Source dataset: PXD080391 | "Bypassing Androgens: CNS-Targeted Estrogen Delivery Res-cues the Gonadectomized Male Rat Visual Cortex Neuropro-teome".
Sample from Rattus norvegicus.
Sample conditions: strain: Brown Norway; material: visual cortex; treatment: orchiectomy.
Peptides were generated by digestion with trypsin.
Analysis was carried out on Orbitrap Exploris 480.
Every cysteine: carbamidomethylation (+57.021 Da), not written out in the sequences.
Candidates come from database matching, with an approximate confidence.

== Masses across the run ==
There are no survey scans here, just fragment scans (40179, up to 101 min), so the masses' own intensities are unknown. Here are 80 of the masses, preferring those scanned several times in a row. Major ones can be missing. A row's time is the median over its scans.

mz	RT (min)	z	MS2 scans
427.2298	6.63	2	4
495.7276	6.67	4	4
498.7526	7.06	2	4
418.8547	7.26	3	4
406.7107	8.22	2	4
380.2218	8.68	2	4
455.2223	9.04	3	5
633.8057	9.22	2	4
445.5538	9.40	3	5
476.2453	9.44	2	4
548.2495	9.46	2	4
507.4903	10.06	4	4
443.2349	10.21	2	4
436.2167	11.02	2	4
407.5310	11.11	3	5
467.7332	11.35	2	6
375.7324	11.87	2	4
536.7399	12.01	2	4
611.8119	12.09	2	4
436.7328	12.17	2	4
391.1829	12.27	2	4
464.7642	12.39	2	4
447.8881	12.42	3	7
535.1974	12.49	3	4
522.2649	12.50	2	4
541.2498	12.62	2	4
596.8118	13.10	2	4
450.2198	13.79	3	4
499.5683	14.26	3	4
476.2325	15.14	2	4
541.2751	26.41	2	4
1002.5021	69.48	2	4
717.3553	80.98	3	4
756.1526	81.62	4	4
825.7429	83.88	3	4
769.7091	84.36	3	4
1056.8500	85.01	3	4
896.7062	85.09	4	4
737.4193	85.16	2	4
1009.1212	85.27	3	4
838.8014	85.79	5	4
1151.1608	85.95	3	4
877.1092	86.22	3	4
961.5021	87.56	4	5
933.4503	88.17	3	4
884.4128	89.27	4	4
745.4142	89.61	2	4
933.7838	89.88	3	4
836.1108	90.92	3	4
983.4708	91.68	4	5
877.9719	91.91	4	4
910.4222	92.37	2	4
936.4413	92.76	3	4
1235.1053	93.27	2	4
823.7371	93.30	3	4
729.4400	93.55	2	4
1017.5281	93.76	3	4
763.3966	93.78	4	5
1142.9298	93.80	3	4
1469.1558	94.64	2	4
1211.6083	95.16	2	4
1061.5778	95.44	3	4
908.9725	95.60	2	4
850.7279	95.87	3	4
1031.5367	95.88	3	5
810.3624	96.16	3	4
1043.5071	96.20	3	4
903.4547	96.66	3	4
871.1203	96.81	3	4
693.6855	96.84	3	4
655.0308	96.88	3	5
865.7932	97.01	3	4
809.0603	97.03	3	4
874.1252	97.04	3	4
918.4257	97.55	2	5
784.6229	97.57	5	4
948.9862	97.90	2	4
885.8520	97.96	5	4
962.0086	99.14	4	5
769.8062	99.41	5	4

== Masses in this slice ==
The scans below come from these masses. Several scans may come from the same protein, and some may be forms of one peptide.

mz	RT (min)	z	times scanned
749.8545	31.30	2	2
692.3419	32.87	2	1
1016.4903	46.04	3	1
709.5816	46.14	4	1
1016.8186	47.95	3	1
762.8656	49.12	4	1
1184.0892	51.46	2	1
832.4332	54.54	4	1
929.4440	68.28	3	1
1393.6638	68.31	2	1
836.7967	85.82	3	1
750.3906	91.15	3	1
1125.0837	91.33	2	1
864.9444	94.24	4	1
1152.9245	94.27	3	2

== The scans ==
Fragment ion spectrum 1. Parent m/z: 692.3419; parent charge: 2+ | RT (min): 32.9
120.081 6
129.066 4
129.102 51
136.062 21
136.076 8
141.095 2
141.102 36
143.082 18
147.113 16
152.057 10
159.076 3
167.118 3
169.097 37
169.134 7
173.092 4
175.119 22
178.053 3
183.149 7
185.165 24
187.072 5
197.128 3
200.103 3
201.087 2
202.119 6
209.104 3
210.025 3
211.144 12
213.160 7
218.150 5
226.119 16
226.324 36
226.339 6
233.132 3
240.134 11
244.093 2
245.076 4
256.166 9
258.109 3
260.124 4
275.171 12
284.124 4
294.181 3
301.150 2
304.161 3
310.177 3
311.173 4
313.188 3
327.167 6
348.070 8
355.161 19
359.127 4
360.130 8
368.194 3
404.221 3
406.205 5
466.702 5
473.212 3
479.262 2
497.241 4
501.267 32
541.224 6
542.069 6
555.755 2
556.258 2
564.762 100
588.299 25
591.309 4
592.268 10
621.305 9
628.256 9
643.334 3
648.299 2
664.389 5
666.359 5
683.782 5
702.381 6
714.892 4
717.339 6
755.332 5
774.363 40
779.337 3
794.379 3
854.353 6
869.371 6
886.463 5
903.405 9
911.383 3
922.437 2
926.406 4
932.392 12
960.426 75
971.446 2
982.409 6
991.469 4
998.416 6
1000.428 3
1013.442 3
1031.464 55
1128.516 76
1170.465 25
Sequence: AALPAGEGESPEGAK
Estimated probability: 99%
Other possibilities: none in contention
Protein: Amphiphysin (Amph, O08838)
Fragment matches: {"129.07": "internal AG", "129.10": "y1-H2O", "141.10": "internal PA-CO", "143.08": "b2", "147.11": "y1", "159.08": "internal GE-CO", "169.10": "internal PA", "183.15": "internal LP-CO", "187.07": "internal GE", "211.14": "internal LP", "218.15": "y2", "226.12": "internal PAG", "244.09": "internal GEG", "256.17": "b3", "258.11": "internal AGE", "275.17": "y3", "284.12": "internal PEG", "355.16": "internal PAGE", "501.27": "y5", "541.22": "internal PAGEGE", "555.76": "y12-H2O^2+", "556.26": "y12-H2O^2+ M+1", "564.76": "y12^2+", "588.30": "y6", "621.31": "y13^2+", "717.34": "y7", "774.36": "y8", "903.41": "y9", "960.43": "y10", "1031.46": "y11", "1128.52": "y12"}
Likely also present: RGPGEPAEQSHFMEDGTAR [z=3] - y1 175.12, y6 648.30, y7 779.34, b8 794.38, b9 922.44, y8 926.41

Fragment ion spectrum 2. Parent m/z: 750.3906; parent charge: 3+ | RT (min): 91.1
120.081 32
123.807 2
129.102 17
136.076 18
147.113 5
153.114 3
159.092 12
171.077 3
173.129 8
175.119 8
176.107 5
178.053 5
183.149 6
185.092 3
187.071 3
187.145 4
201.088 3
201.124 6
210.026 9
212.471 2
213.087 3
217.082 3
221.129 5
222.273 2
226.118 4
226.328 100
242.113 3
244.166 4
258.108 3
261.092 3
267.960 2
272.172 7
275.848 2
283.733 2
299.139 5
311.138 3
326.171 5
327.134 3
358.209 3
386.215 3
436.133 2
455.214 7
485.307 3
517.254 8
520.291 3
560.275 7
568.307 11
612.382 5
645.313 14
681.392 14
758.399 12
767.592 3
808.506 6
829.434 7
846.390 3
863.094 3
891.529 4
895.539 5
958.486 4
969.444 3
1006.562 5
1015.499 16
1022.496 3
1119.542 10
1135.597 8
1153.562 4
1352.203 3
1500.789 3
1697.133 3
Sequence: IPGSVNIPLDEVGEALQMNPR
Estimated probability: 99%
Other possibilities: none in contention
Protein: Thiosulfate sulfurtransferase like domain containing 3 (Tstd3, A0ABK0LHM8)
Fragment matches: {"175.12": "y1", "183.15": "a2", "242.11": "internal PGS", "258.11": "internal GEA", "272.17": "y2", "326.17": "internal PLD", "386.22": "y3", "455.21": "internal PLDE", "517.25": "y4", "568.31": "b6", "645.31": "y5", "681.39": "b7", "758.40": "y6", "829.43": "y7", "891.53": "b9", "958.49": "y8", "1006.56": "b10", "1015.50": "y9", "1135.60": "b11"}

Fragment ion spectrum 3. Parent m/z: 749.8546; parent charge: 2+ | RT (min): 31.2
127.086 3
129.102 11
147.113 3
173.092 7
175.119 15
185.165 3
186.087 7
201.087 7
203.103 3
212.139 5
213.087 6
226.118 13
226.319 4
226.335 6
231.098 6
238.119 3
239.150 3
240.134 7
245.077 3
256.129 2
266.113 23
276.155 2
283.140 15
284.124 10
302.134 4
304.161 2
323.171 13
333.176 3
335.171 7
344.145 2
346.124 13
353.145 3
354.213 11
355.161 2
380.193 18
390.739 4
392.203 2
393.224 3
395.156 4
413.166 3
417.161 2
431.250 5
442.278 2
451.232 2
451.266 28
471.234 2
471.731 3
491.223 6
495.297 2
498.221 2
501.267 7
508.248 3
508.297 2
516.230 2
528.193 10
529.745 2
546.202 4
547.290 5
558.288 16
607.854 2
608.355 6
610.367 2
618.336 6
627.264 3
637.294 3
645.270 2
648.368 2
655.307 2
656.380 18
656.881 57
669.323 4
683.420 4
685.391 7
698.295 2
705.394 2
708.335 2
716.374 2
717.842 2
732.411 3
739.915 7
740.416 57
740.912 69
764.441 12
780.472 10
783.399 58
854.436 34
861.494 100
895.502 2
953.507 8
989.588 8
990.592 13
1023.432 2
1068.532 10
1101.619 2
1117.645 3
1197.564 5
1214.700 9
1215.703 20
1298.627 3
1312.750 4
Sequence: EATEDVAPQGPAGEK
Estimated probability: 99%
Other possibilities: none in contention
Protein: Amphiphysin (Amph, O08838)
Fragment matches: {"129.10": "y1-H2O", "147.11": "y1", "173.09": "a2", "201.09": "b2", "226.12": "internal GPA", "276.16": "y2", "283.14": "internal PQG", "284.12": "b3-H2O", "302.13": "b3", "333.18": "y3", "344.15": "internal EDV", "346.12": "internal TED", "355.16": "internal PAGE", "380.19": "internal PQGP", "392.20": "y8^2+", "413.17": "b4-H2O", "417.16": "internal ATED", "451.23": "internal PQGPA", "501.27": "y5", "508.25": "internal PQGPAG", "528.19": "b5-H2O", "546.20": "b5", "558.29": "y6", "627.26": "b6-H2O", "645.27": "b6", "669.32": "y7-NH3", "698.30": "b7-H2O", "783.40": "y8", "854.44": "y9", "953.51": "y10", "1068.53": "y11", "1197.56": "y12", "1298.63": "y13"}

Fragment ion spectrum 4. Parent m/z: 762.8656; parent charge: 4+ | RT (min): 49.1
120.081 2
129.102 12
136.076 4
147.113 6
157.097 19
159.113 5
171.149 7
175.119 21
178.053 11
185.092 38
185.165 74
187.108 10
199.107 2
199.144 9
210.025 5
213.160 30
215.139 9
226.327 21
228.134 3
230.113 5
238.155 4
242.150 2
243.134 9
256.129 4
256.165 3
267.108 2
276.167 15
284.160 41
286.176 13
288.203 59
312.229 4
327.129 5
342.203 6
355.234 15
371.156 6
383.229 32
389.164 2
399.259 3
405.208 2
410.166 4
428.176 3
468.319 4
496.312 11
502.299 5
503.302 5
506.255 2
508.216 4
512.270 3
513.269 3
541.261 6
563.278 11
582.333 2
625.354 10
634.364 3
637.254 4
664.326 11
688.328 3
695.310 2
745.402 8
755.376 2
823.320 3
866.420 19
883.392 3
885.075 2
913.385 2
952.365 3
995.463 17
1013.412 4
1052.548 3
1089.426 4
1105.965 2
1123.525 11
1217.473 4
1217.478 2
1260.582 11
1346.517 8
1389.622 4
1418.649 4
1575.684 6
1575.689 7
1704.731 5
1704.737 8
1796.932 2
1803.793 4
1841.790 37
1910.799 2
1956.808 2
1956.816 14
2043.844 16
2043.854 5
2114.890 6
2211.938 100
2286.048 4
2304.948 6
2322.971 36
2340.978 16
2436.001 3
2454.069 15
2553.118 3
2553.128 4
Sequence: VIPSVVIEPASN(deam)HEGEEHQETTTGTETR
Estimated probability: 95%
Other possibilities: none in contention
Protein: Amphiphysin (Amph, O08838)
Fragment matches: {"157.10": "internal PS-CO", "159.11": "internal SV-CO", "171.15": "internal VV-CO", "175.12": "y1", "185.09": "internal PS", "185.17": "a2", "187.11": "internal SV", "199.14": "internal VV", "213.16": "b2", "215.14": "internal IE-CO", "243.13": "internal IE", "256.13": "internal PAS", "267.11": "internal HE", "276.17": "y2", "284.16": "internal PSV", "286.18": "internal SVV", "312.23": "internal VVI", "342.20": "internal VIE", "371.16": "internal PASN(deam)", "383.23": "internal PSVV", "389.16": "internal TGTE", "399.26": "internal SVVI", "405.21": "y3", "468.32": "a5", "496.31": "b5", "506.26": "y4", "508.22": "internal PASN(deam)H", "563.28": "y5", "625.35": "internal PSVVIE", "637.25": "internal PASN(deam)HE", "664.33": "y6", "695.31": "y12^2+", "866.42": "y8", "995.46": "y9", "1123.53": "y10", "1260.58": "y11", "1389.62": "y12", "1418.65": "y26^2+", "1575.69": "y14", "1704.73": "y15", "1841.79": "y16", "1956.82": "y17", "2043.84": "y18", "2114.89": "y19", "2211.94": "y20", "2322.97": "y21-H2O", "2340.98": "y21", "2454.07": "y22", "2553.13": "y23"}

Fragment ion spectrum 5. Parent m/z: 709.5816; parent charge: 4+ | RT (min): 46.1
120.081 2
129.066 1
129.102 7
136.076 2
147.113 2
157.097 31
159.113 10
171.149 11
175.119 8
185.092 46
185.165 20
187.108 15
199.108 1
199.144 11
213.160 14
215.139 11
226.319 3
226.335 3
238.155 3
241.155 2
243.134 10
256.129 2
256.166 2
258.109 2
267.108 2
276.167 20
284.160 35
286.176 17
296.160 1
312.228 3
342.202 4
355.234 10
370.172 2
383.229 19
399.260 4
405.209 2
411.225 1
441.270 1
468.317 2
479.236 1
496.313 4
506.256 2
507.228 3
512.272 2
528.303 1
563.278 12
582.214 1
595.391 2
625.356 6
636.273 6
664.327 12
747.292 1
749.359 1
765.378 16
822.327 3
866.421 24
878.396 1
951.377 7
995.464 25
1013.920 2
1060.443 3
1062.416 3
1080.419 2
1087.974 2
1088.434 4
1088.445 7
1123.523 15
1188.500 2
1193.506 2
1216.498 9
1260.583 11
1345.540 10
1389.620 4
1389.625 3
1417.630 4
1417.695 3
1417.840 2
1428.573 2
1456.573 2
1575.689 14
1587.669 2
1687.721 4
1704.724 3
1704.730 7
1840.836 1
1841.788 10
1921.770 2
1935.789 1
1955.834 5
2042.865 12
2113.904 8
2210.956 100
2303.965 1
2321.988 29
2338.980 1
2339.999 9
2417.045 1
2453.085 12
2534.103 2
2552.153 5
Against scan 4, this peptide measures about 213.14 Da lighter. The peaks in common include scan 4's y8, y9, y10, y11, y12, y14, y15 and y16. Shifted by that mass: scan 4's y23 to 2340.00 (y21 here).
Sequence: PSVVIEPASNHEGEEHQETTTGTETR
Estimated probability: 99%
Other possibilities: none in contention
Protein: Amphiphysin (Amph, O08838)
Fragment matches: {"157.10": "a2", "159.11": "internal SV-CO", "171.15": "internal VV-CO", "175.12": "y1", "185.09": "b2", "185.17": "internal VI-CO", "187.11": "internal SV", "199.14": "internal VV", "213.16": "internal VI", "215.14": "internal IE-CO", "243.13": "internal IE", "256.13": "internal PAS", "256.17": "a3", "258.11": "internal QE", "267.11": "internal HE", "276.17": "y2", "284.16": "b3", "286.18": "internal SVV", "312.23": "internal VVI", "342.20": "internal VIE", "355.23": "a4", "370.17": "internal PASN", "383.23": "b4", "399.26": "internal SVVI", "405.21": "y3", "411.23": "internal IEPA", "441.27": "internal VVIE", "468.32": "a5", "496.31": "b5", "506.26": "y4", "507.23": "internal PASNH", "563.28": "y5", "625.36": "b6", "636.27": "internal PASNHE", "664.33": "y6", "765.38": "y7", "866.42": "y8", "995.46": "y9", "1123.52": "y10", "1260.58": "y11", "1389.63": "y12", "1575.69": "y14", "1704.73": "y15", "1840.84": "b17", "1841.79": "y16", "1955.83": "y17", "2042.87": "y18", "2113.90": "y19", "2210.96": "y20", "2321.99": "y21-H2O", "2340.00": "y21", "2453.09": "y22", "2552.15": "y23"}

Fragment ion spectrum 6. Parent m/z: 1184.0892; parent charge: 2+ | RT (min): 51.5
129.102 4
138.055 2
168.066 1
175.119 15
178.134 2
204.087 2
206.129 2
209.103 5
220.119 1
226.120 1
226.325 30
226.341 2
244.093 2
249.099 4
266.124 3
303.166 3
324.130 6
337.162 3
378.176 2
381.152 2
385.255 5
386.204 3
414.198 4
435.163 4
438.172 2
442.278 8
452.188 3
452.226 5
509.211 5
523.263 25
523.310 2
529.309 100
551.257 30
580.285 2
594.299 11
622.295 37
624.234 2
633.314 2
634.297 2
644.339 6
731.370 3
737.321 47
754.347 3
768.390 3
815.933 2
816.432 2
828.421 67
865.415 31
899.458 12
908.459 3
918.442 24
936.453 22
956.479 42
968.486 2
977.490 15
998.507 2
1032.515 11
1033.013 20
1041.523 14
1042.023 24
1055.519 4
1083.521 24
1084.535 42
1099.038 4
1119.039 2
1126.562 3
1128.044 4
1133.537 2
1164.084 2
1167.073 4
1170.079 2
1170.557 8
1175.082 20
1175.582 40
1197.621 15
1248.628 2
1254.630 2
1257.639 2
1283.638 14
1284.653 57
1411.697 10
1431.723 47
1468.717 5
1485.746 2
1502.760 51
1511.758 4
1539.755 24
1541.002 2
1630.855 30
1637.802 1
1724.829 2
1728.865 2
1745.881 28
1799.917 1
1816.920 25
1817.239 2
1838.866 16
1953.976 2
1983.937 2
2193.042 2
Sequence: LGDQHADKAFSIQGAPSDSGPLR
Estimated probability: 99%
Other possibilities: none in contention
Protein: Amphiphysin (Amph, O08838)
Fragment matches: {"175.12": "y1", "209.10": "internal HA", "226.12": "internal GAP", "244.09": "internal DQ", "266.12": "internal QH", "324.13": "internal HAD", "337.16": "internal QHA", "381.15": "internal DQH", "385.26": "y3", "386.20": "a4", "414.20": "b4", "438.17": "internal GDQH", "442.28": "y4", "452.19": "internal DQHA", "452.23": "internal HADK", "523.26": "a5", "529.31": "y5", "551.26": "b5", "594.30": "a6", "622.30": "b6", "633.31": "b12-H2O^2+", "644.34": "y6", "731.37": "y7", "737.32": "b7", "815.93": "y16^2+", "816.43": "y16^2+ M+1", "828.42": "y8", "865.42": "b8", "899.46": "y9", "908.46": "a9", "918.44": "b9-H2O", "936.45": "b9", "956.48": "y10", "968.49": "y19-H2O^2+", "977.49": "y19^2+", "1032.52": "y20-H2O^2+", "1033.01": "y20-NH3^2+", "1041.52": "y20^2+", "1042.02": "y20^2+ M+1", "1083.52": "b10", "1084.54": "y11", "1099.04": "y21^2+", "1119.04": "y22-NH3^2+", "1170.56": "b11", "1175.08": "prec-H2O^2+", "1175.58": "prec-NH3^2+", "1197.62": "y12", "1283.64": "b12", "1284.65": "y13", "1411.70": "b13", "1431.72": "y14", "1468.72": "b14", "1485.75": "y15-NH3", "1502.76": "y15", "1511.76": "a15", "1539.76": "b15", "1630.86": "y16", "1728.87": "y17-NH3", "1745.88": "y17", "1816.92": "y18", "1838.87": "b18", "1953.98": "y19", "2193.04": "b22"}

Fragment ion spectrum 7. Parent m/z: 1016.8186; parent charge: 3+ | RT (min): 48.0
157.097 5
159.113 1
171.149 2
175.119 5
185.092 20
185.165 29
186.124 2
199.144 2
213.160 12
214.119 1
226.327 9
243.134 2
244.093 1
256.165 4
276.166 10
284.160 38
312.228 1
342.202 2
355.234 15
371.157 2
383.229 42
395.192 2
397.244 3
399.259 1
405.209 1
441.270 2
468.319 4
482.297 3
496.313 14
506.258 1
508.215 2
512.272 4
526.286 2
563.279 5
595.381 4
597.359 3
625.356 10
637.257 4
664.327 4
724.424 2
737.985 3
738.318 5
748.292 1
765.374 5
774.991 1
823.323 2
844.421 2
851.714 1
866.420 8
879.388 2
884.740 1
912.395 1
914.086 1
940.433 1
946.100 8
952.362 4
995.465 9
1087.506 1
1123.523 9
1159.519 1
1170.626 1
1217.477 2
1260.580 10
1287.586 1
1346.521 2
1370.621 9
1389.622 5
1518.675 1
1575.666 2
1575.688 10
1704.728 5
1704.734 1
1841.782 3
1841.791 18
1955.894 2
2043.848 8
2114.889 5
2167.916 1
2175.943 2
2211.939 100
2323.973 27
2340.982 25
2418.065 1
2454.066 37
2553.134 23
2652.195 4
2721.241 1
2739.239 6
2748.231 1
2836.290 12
The same neutral mass as scan 4, at another charge. The peaks in common include scan 4's y15, y16, y18, y19, y20, y21, y22 and y23.
Sequence: VIPSVVIEPASN(deam)HEGEEHQETTTGTETR
Estimated probability: 95%
Other possibilities: none in contention
Protein: Amphiphysin (Amph, O08838)
Fragment matches: {"157.10": "internal PS-CO", "171.15": "internal VV-CO", "175.12": "y1", "185.09": "internal PS", "185.17": "a2", "199.14": "internal VV", "213.16": "b2", "243.13": "internal IE", "276.17": "y2", "284.16": "internal PSV", "312.23": "internal VVI", "342.20": "internal VIE", "371.16": "internal PASN(deam)", "383.23": "internal PSVV", "397.24": "b4", "399.26": "internal SVVI", "405.21": "y3", "441.27": "internal VVIE", "468.32": "a5", "496.31": "b5", "506.26": "y4", "508.22": "internal PASN(deam)H", "563.28": "y5", "595.38": "b6", "625.36": "internal PSVVIE", "637.26": "internal PASN(deam)HE", "664.33": "y6", "765.37": "y7", "866.42": "y8", "912.40": "y16-H2O^2+", "946.10": "y26^3+", "995.47": "y9", "1123.52": "y10", "1260.58": "y11", "1389.62": "y12", "1518.68": "y13", "1575.69": "y14", "1704.73": "y15", "1841.79": "y16", "2043.85": "y18", "2114.89": "y19", "2211.94": "y20", "2323.97": "y21-NH3", "2340.98": "y21", "2454.07": "y22", "2553.13": "y23", "2652.20": "y24", "2721.24": "y25-H2O", "2739.24": "y25", "2836.29": "y26"}

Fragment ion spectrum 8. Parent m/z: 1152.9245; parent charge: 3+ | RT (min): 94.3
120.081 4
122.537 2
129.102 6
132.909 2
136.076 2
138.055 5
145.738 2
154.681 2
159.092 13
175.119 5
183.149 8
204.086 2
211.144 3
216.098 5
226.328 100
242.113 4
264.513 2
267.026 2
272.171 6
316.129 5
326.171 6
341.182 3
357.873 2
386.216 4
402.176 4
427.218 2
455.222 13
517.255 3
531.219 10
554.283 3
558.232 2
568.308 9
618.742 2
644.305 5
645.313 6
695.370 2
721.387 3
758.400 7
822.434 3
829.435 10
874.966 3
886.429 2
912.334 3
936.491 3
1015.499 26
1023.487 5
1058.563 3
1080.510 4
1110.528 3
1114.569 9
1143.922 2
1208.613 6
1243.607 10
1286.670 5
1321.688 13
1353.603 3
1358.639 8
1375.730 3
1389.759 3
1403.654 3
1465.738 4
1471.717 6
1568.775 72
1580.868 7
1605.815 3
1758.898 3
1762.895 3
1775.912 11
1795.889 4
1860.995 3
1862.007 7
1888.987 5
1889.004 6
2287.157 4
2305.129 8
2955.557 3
Compared with scan 2, the neutral mass is about 1207.60 Da heavier. Recurring here: scan 2's y1, y2, y3, y4, y5, y6, y7 and y9. Shifted by that mass: that scan's b6 to 1775.91 (b16 here), b7 to 1888.99 (b17 here).
Sequence: NTWEILEHGKIPGSVNIPLDEVGEALQMNPR
Estimated probability: 99%
Other possibilities: none in contention
Protein: Thiosulfate sulfurtransferase like domain containing 3 (Tstd3, A0ABK0LHM8)
Fragment matches: {"159.09": "W immonium", "175.12": "y1", "183.15": "internal IP-CO", "211.14": "internal IP", "216.10": "b2", "242.11": "internal PGS", "272.17": "y2", "316.13": "internal WE", "326.17": "internal PLD", "341.18": "internal PGSV", "386.22": "y3", "402.18": "b3", "455.22": "internal PGSVN", "517.26": "y4", "531.22": "b4", "554.28": "internal PLDEV", "568.31": "internal PGSVNI", "644.31": "b5", "645.31": "y5", "758.40": "y6", "822.43": "b15-H2O^2+", "829.44": "y7", "886.43": "b7", "936.49": "b17-NH3^2+", "1015.50": "y9", "1023.49": "b8", "1080.51": "b9", "1114.57": "y10", "1208.61": "b10", "1243.61": "y11", "1321.69": "b11", "1358.64": "y12", "1471.72": "y13", "1568.78": "y14", "1758.90": "b16-NH3", "1775.91": "b16", "1795.89": "y16", "1861.00": "a17", "1888.99": "b17"}

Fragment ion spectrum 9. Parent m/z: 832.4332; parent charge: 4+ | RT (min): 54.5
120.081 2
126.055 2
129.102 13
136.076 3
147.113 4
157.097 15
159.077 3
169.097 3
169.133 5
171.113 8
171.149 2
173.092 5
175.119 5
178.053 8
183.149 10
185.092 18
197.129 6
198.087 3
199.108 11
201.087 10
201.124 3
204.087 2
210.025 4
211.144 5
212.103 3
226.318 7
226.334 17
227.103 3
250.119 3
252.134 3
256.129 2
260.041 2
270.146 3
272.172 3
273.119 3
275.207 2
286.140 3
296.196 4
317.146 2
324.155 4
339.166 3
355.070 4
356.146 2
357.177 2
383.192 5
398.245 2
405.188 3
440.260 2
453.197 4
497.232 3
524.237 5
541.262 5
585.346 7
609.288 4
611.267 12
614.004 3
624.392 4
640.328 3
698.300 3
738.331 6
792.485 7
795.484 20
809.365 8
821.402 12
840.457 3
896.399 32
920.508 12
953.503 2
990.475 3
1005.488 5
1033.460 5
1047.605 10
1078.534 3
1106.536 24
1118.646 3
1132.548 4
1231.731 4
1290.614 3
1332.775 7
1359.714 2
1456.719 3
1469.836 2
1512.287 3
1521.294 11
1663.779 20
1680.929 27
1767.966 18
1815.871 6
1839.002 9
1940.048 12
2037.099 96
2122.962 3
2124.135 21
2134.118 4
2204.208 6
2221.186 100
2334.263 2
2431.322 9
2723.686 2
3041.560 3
Sequence: TPSPPEEASPLPSPTASPNHTLAPASPAPVRPR
Estimated probability: 99%
Other possibilities: none in contention
Protein: Amphiphysin (Amph, O08838)
Fragment matches: {"157.10": "internal PS-CO", "159.08": "internal AS", "169.10": "internal AP", "169.13": "internal PV-CO", "171.11": "a2", "173.09": "internal TA", "175.12": "y1", "183.15": "internal PL-CO", "185.09": "internal PS", "197.13": "internal PV", "199.11": "b2", "201.09": "internal EA", "211.14": "internal PL", "212.10": "internal PN", "227.10": "internal PE", "252.13": "internal PTA-H2O", "256.13": "internal ASP", "270.15": "internal PTA", "272.17": "y2", "286.14": "b3", "324.16": "internal PPE", "356.15": "internal PEE", "357.18": "internal SPTA", "383.19": "b4", "440.26": "y8^2+", "453.20": "internal PPEE", "524.24": "internal PPEEA", "541.26": "internal PSPTAS", "609.29": "b6", "611.27": "internal PPEEAS", "624.39": "y5", "738.33": "b7", "792.49": "y7", "809.37": "b8", "896.40": "b9", "1047.61": "y10", "1078.53": "a11", "1106.54": "b11", "1118.65": "y11", "1231.73": "y12", "1290.61": "b13", "1332.78": "y13", "1359.71": "y27^2+", "1469.84": "y14", "1512.29": "y30-H2O^2+", "1521.29": "y30^2+", "1680.93": "y16", "1767.97": "y17", "1839.00": "y18", "1940.05": "y19", "2037.10": "y20", "2124.14": "y21", "2221.19": "y22", "2334.26": "y23", "2431.32": "y24", "3041.56": "y30"}

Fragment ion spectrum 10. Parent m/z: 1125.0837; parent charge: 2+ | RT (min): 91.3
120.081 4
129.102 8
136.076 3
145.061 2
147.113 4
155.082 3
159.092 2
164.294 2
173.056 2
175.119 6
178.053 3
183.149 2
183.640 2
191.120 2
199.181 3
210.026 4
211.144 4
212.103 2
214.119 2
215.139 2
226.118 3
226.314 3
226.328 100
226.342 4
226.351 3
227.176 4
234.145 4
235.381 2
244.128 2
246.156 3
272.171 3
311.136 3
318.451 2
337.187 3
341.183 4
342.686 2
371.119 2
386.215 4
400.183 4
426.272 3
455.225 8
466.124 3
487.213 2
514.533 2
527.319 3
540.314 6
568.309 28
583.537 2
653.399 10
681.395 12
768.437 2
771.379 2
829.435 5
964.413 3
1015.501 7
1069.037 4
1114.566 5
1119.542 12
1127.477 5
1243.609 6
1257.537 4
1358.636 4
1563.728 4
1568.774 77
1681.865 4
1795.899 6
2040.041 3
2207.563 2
The same neutral mass as scan 2, in a different charge state and at about the same time. Shared peaks include that scan's b6, b7, y1, y2, y3, y7 and y9.
Sequence: IPGSVNIPLDEVGEALQMNPR
Estimated probability: 99%
Other possibilities: none in contention
Protein: Thiosulfate sulfurtransferase like domain containing 3 (Tstd3, A0ABK0LHM8)
Fragment matches: {"175.12": "y1", "183.15": "a2", "211.14": "b2", "226.12": "internal GSV-H2O", "244.13": "internal GSV", "272.17": "y2", "337.19": "b4-H2O", "341.18": "internal PGSV", "386.22": "y3", "455.23": "internal PGSVN", "540.31": "a6", "568.31": "b6", "653.40": "a7", "681.40": "b7", "829.44": "y7", "1015.50": "y9", "1114.57": "y10", "1243.61": "y11", "1358.64": "y12", "1568.77": "y14", "1681.87": "y15", "1795.90": "y16"}

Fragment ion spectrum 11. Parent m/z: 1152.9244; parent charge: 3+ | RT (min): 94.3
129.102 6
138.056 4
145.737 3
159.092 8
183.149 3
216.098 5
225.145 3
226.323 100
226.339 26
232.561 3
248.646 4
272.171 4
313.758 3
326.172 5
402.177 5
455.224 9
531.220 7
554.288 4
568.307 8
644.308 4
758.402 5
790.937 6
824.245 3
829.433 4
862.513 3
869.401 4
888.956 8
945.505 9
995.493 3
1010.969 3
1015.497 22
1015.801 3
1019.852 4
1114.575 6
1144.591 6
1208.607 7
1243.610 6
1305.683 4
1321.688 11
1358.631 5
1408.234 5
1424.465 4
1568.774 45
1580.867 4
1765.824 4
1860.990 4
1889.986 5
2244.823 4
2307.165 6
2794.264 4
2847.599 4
The same precursor as scan 8 and at about the same time. Shared peaks include scan 8's y2, y6, y7, y9, y10, y11, y12 and y14.
Sequence: NTWEILEHGKIPGSVNIPLDEVGEALQMNPR
Estimated probability: 90%
Other possibilities: none in contention
Protein: Thiosulfate sulfurtransferase like domain containing 3 (Tstd3, A0ABK0LHM8)
Fragment matches: {"159.09": "W immonium", "216.10": "b2", "272.17": "y2", "326.17": "internal PLD", "402.18": "b3", "455.22": "internal PGSVN", "531.22": "b4", "568.31": "internal PGSVNI", "644.31": "b5", "758.40": "y6", "829.43": "y7", "869.40": "b7-NH3", "1015.50": "y9", "1114.58": "y10", "1208.61": "b10", "1243.61": "y11", "1321.69": "b11", "1358.63": "y12", "1568.77": "y14"}

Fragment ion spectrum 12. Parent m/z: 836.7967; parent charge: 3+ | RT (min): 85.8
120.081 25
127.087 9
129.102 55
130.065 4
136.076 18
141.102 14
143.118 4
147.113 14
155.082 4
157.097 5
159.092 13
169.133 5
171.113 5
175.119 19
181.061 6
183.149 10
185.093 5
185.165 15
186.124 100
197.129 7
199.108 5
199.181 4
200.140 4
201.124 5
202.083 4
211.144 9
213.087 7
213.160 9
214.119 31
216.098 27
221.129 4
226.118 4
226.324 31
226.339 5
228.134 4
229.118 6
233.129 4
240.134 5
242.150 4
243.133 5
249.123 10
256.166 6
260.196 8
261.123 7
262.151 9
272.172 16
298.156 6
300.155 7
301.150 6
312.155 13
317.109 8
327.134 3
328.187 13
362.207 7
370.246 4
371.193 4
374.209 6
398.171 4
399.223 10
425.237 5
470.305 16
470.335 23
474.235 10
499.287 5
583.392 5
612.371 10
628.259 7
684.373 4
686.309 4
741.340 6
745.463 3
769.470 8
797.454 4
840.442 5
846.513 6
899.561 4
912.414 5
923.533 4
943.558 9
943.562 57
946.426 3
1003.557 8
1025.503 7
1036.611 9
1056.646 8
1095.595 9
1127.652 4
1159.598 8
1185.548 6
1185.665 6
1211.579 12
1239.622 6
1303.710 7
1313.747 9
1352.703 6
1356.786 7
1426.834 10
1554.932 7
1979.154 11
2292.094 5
Sequence: NVSNDPDVIKLQEIPTFQPLLK
Estimated probability: 99%
Other possibilities: none in contention
Protein: BLOC-1-related complex subunit 5 (Borcs5, F7EXS9)
Fragment matches: {"120.08": "F immonium", "129.10": "y1-H2O", "147.11": "y1", "186.12": "a2", "214.12": "b2", "260.20": "y2", "301.15": "b3", "312.16": "internal PDV", "317.11": "internal SND", "328.19": "internal DVI", "370.25": "internal KLQ", "371.19": "internal LQE", "398.17": "b4-NH3", "425.24": "internal PDVI", "470.34": "y4", "474.24": "internal PTFQ", "499.29": "internal KLQE", "684.37": "internal PTFQPL", "745.46": "y6", "846.51": "y7", "943.56": "y8", "1056.65": "y9", "1313.75": "y11", "1426.83": "y12", "1554.93": "y13", "1979.15": "y17"}

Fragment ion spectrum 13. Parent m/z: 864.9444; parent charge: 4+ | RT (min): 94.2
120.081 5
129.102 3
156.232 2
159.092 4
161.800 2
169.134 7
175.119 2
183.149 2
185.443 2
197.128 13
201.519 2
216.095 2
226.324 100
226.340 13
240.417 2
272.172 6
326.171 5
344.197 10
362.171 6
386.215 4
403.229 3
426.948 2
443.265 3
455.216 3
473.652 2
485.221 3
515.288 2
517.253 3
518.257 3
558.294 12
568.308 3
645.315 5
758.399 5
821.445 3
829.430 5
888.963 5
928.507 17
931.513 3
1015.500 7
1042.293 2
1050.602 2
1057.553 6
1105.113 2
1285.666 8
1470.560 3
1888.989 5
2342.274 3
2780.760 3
Same neutral mass as scan 11, in a different charge state and at about the same time. Shared peaks include scan 11's b2, y2, y6, y7 and y9.
Sequence: NTWEILEHGKIPGSVNIPLDEVGEALQMNPR
Estimated probability: 90%
Other possibilities: none in contention
Protein: Thiosulfate sulfurtransferase like domain containing 3 (Tstd3, A0ABK0LHM8)
Fragment matches: {"159.09": "W immonium", "175.12": "y1", "216.10": "b2", "272.17": "y2", "386.22": "y3", "517.25": "y4", "645.32": "y5", "758.40": "y6", "829.43": "y7", "1015.50": "y9", "1888.99": "b17"}

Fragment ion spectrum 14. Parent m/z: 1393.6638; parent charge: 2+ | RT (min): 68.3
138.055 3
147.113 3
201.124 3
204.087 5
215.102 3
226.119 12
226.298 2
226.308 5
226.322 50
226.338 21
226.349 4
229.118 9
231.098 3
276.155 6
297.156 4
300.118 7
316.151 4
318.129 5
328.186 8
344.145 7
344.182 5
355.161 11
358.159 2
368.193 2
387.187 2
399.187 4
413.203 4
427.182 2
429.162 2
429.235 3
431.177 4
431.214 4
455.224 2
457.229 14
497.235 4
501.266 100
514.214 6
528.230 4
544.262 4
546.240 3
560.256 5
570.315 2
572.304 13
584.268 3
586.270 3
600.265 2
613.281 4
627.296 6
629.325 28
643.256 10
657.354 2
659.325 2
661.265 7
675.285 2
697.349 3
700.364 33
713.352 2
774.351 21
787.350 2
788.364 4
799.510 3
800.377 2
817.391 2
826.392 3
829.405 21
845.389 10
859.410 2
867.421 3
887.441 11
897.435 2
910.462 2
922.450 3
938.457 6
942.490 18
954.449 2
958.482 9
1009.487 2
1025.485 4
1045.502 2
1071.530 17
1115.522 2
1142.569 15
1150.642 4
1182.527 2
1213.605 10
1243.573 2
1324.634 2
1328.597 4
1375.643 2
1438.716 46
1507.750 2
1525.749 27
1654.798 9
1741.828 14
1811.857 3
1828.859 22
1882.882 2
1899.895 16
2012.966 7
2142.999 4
Sequence: IDVESTELASSESPQAAELEAGAPQEK
Estimated probability: 99%
Other possibilities: none in contention
Protein: Amphiphysin (Amph, O08838)
Fragment matches: {"147.11": "y1", "201.12": "a2", "215.10": "internal DV", "226.12": "internal PQ", "229.12": "b2", "231.10": "internal TE", "276.16": "y2", "297.16": "internal PQA", "300.12": "internal EST-H2O", "316.15": "internal VES", "318.13": "internal EST", "328.19": "b3", "344.15": "internal DVE", "344.18": "internal TEL", "355.16": "internal PQE", "368.19": "internal PQAA", "387.19": "y3-NH3", "429.24": "a4", "431.18": "internal DVES", "431.21": "internal STEL", "457.23": "b4", "497.24": "internal PQAAE", "501.27": "y4", "544.26": "b5", "572.30": "y5", "627.30": "b6-H2O", "629.33": "y6", "700.36": "y7", "774.35": "b7", "829.41": "y8", "887.44": "b8", "942.49": "y9", "958.48": "b9", "1045.50": "b10", "1071.53": "y10", "1142.57": "y11", "1213.61": "y12", "1243.57": "b12-H2O", "1324.63": "y13-NH3", "1438.72": "y14", "1507.75": "y15-H2O", "1525.75": "y15", "1654.80": "y16", "1741.83": "y17", "1828.86": "y18", "1882.88": "y19-NH3", "1899.90": "y19", "2012.97": "y20"}

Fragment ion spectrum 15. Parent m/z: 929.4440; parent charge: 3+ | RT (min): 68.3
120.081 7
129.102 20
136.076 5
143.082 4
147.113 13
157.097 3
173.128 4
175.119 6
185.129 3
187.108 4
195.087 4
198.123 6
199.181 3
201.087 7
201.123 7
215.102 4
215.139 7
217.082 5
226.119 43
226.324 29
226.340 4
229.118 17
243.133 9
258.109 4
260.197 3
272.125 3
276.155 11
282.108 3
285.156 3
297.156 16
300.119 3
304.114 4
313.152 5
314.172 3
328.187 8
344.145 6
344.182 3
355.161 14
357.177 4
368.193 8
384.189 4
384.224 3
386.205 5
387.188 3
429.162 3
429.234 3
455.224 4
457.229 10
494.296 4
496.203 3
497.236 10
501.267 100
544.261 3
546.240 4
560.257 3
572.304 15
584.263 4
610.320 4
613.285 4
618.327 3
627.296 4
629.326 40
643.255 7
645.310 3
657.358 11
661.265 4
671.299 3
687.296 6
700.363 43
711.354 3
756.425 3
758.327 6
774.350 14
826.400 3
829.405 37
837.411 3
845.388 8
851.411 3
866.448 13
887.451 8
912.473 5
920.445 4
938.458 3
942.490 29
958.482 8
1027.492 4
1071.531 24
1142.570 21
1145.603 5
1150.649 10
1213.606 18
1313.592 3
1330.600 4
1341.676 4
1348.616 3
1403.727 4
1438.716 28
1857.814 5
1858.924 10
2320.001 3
The same neutral mass as scan 14, in a different charge state and at about the same time. Recurring here: scan 14's y6, y7, y8, y9, y10, y11, y12 and y14.
Sequence: IDVESTELASSESPQAAELEAGAPQEK
Estimated probability: 99%
Other possibilities: none in contention
Protein: Amphiphysin (Amph, O08838)
Fragment matches: {"129.10": "y1-H2O", "143.08": "internal AA", "147.11": "y1", "185.13": "internal LA", "187.11": "internal DV-CO", "198.12": "internal PQ-CO", "201.09": "internal AE", "201.12": "a2", "215.10": "internal DV", "215.14": "internal EL-CO", "217.08": "internal ES", "226.12": "internal PQ", "229.12": "b2", "243.13": "internal EL", "258.11": "internal QE", "272.13": "internal AAE", "276.16": "y2", "297.16": "internal PQA", "304.11": "internal SSE", "313.15": "internal SPQ", "314.17": "internal ELA", "328.19": "b3", "344.15": "internal DVE", "344.18": "internal TEL", "355.16": "internal PQE", "368.19": "internal PQAA", "384.19": "internal SPQA", "386.21": "y3-H2O", "387.19": "y3-NH3", "429.23": "a4", "457.23": "b4", "497.24": "internal PQAAE", "501.27": "y4", "544.26": "b5", "572.30": "y5", "610.32": "internal PQAAEL", "627.30": "b6-H2O", "629.33": "y6", "645.31": "b6", "700.36": "y7", "711.35": "y14-NH3^2+", "774.35": "b7", "829.41": "y8", "942.49": "y9", "1027.49": "b10-H2O", "1071.53": "y10", "1142.57": "y11", "1213.61": "y12", "1330.60": "b13-H2O", "1341.68": "y13", "1348.62": "b13", "1438.72": "y14"}

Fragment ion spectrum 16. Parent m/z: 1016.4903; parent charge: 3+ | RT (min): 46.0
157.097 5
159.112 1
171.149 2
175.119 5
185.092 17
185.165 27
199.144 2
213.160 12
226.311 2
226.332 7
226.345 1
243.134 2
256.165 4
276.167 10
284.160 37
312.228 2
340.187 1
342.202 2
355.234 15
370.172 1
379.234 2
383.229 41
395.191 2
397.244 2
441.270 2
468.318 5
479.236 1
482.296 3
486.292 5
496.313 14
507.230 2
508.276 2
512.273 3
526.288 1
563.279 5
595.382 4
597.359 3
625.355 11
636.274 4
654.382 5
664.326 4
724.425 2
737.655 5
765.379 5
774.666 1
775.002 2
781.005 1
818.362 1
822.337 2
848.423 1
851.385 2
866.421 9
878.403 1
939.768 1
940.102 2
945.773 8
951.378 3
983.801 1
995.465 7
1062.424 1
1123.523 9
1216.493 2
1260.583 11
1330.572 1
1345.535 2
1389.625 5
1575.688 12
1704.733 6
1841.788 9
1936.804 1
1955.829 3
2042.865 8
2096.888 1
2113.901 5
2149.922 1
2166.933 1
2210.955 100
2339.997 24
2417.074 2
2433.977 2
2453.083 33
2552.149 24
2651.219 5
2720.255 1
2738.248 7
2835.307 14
Relative to scan 4, this peptide measures about 0.98 Da lighter. The peaks in common include scan 4's y8, y9, y10, y11, y12, y14, y15 and y16. Shifted by that mass: that scan's y17 to 1955.83, y18 to 2042.87, y19 to 2113.90, y20 to 2210.96, y21 to 2340.00.
Sequence: VIPSVVIEPASNHEGEEHQETTTGTETR
Estimated probability: 99%
Other possibilities: none in contention
Protein: Amphiphysin (Amph, O08838)
Fragment matches: {"157.10": "internal PS-CO", "171.15": "internal VV-CO", "175.12": "y1", "185.09": "internal PS", "185.17": "a2", "199.14": "internal VV", "213.16": "b2", "243.13": "internal IE", "276.17": "y2", "284.16": "internal PSV", "312.23": "internal VVI", "340.19": "internal IEP", "342.20": "internal VIE", "370.17": "internal PASN", "379.23": "b4-H2O", "383.23": "internal PSVV", "397.24": "b4", "441.27": "internal VVIE", "468.32": "a5", "496.31": "b5", "507.23": "internal PASNH", "563.28": "y5", "595.38": "b6", "625.36": "internal PSVVIE", "636.27": "internal PASNHE", "664.33": "y6", "765.38": "y7", "866.42": "y8", "945.77": "y26^3+", "995.47": "y9", "1123.52": "y10", "1260.58": "y11", "1389.63": "y12", "1575.69": "y14", "1704.73": "y15", "1841.79": "y16", "1955.83": "y17", "2042.87": "y18", "2096.89": "y19-NH3", "2113.90": "y19", "2210.96": "y20", "2340.00": "y21", "2453.08": "y22", "2552.15": "y23", "2651.22": "y24", "2720.26": "y25-H2O", "2738.25": "y25", "2835.31": "y26"}

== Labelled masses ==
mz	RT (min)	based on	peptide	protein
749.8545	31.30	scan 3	EATEDVAPQGPAGEK	Amph
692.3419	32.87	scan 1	AALPAGEGESPEGAK	Amph
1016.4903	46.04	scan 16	VIPSVVIEPASNHEGEEHQETTTGTETR	Amph
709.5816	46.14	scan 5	PSVVIEPASNHEGEEHQETTTGTETR	Amph
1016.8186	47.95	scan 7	VIPSVVIEPASN(deam)HEGEEHQETTTGTETR	Amph
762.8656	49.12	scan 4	VIPSVVIEPASN(deam)HEGEEHQETTTGTETR	Amph
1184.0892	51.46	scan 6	LGDQHADKAFSIQGAPSDSGPLR	Amph
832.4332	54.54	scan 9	TPSPPEEASPLPSPTASPNHTLAPASPAPVRPR	Amph
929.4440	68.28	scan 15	IDVESTELASSESPQAAELEAGAPQEK	Amph
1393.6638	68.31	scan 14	IDVESTELASSESPQAAELEAGAPQEK	Amph
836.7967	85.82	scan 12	NVSNDPDVIKLQEIPTFQPLLK	Borcs5
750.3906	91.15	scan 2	IPGSVNIPLDEVGEALQMNPR	Tstd3
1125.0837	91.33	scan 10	IPGSVNIPLDEVGEALQMNPR	Tstd3
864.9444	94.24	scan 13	NTWEILEHGKIPGSVNIPLDEVGEALQMNPR	Tstd3
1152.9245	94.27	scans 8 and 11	NTWEILEHGKIPGSVNIPLDEVGEALQMNPR	Tstd3

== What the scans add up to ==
- Scans 1, 3, 4, 5, 6, 7, 9, 14, 15 and 16: 7 peptides of Amphiphysin (Amph, O08838). These scans cover residues 234-256, 260-292 and 487-571 of its 683 residues.
- Scans 2, 8, 10, 11 and 13: 2 peptides of Thiosulfate sulfurtransferase like domain containing 3 (Tstd3, A0ABK0LHM8). These scans cover residues 64-94 of its 174 residues.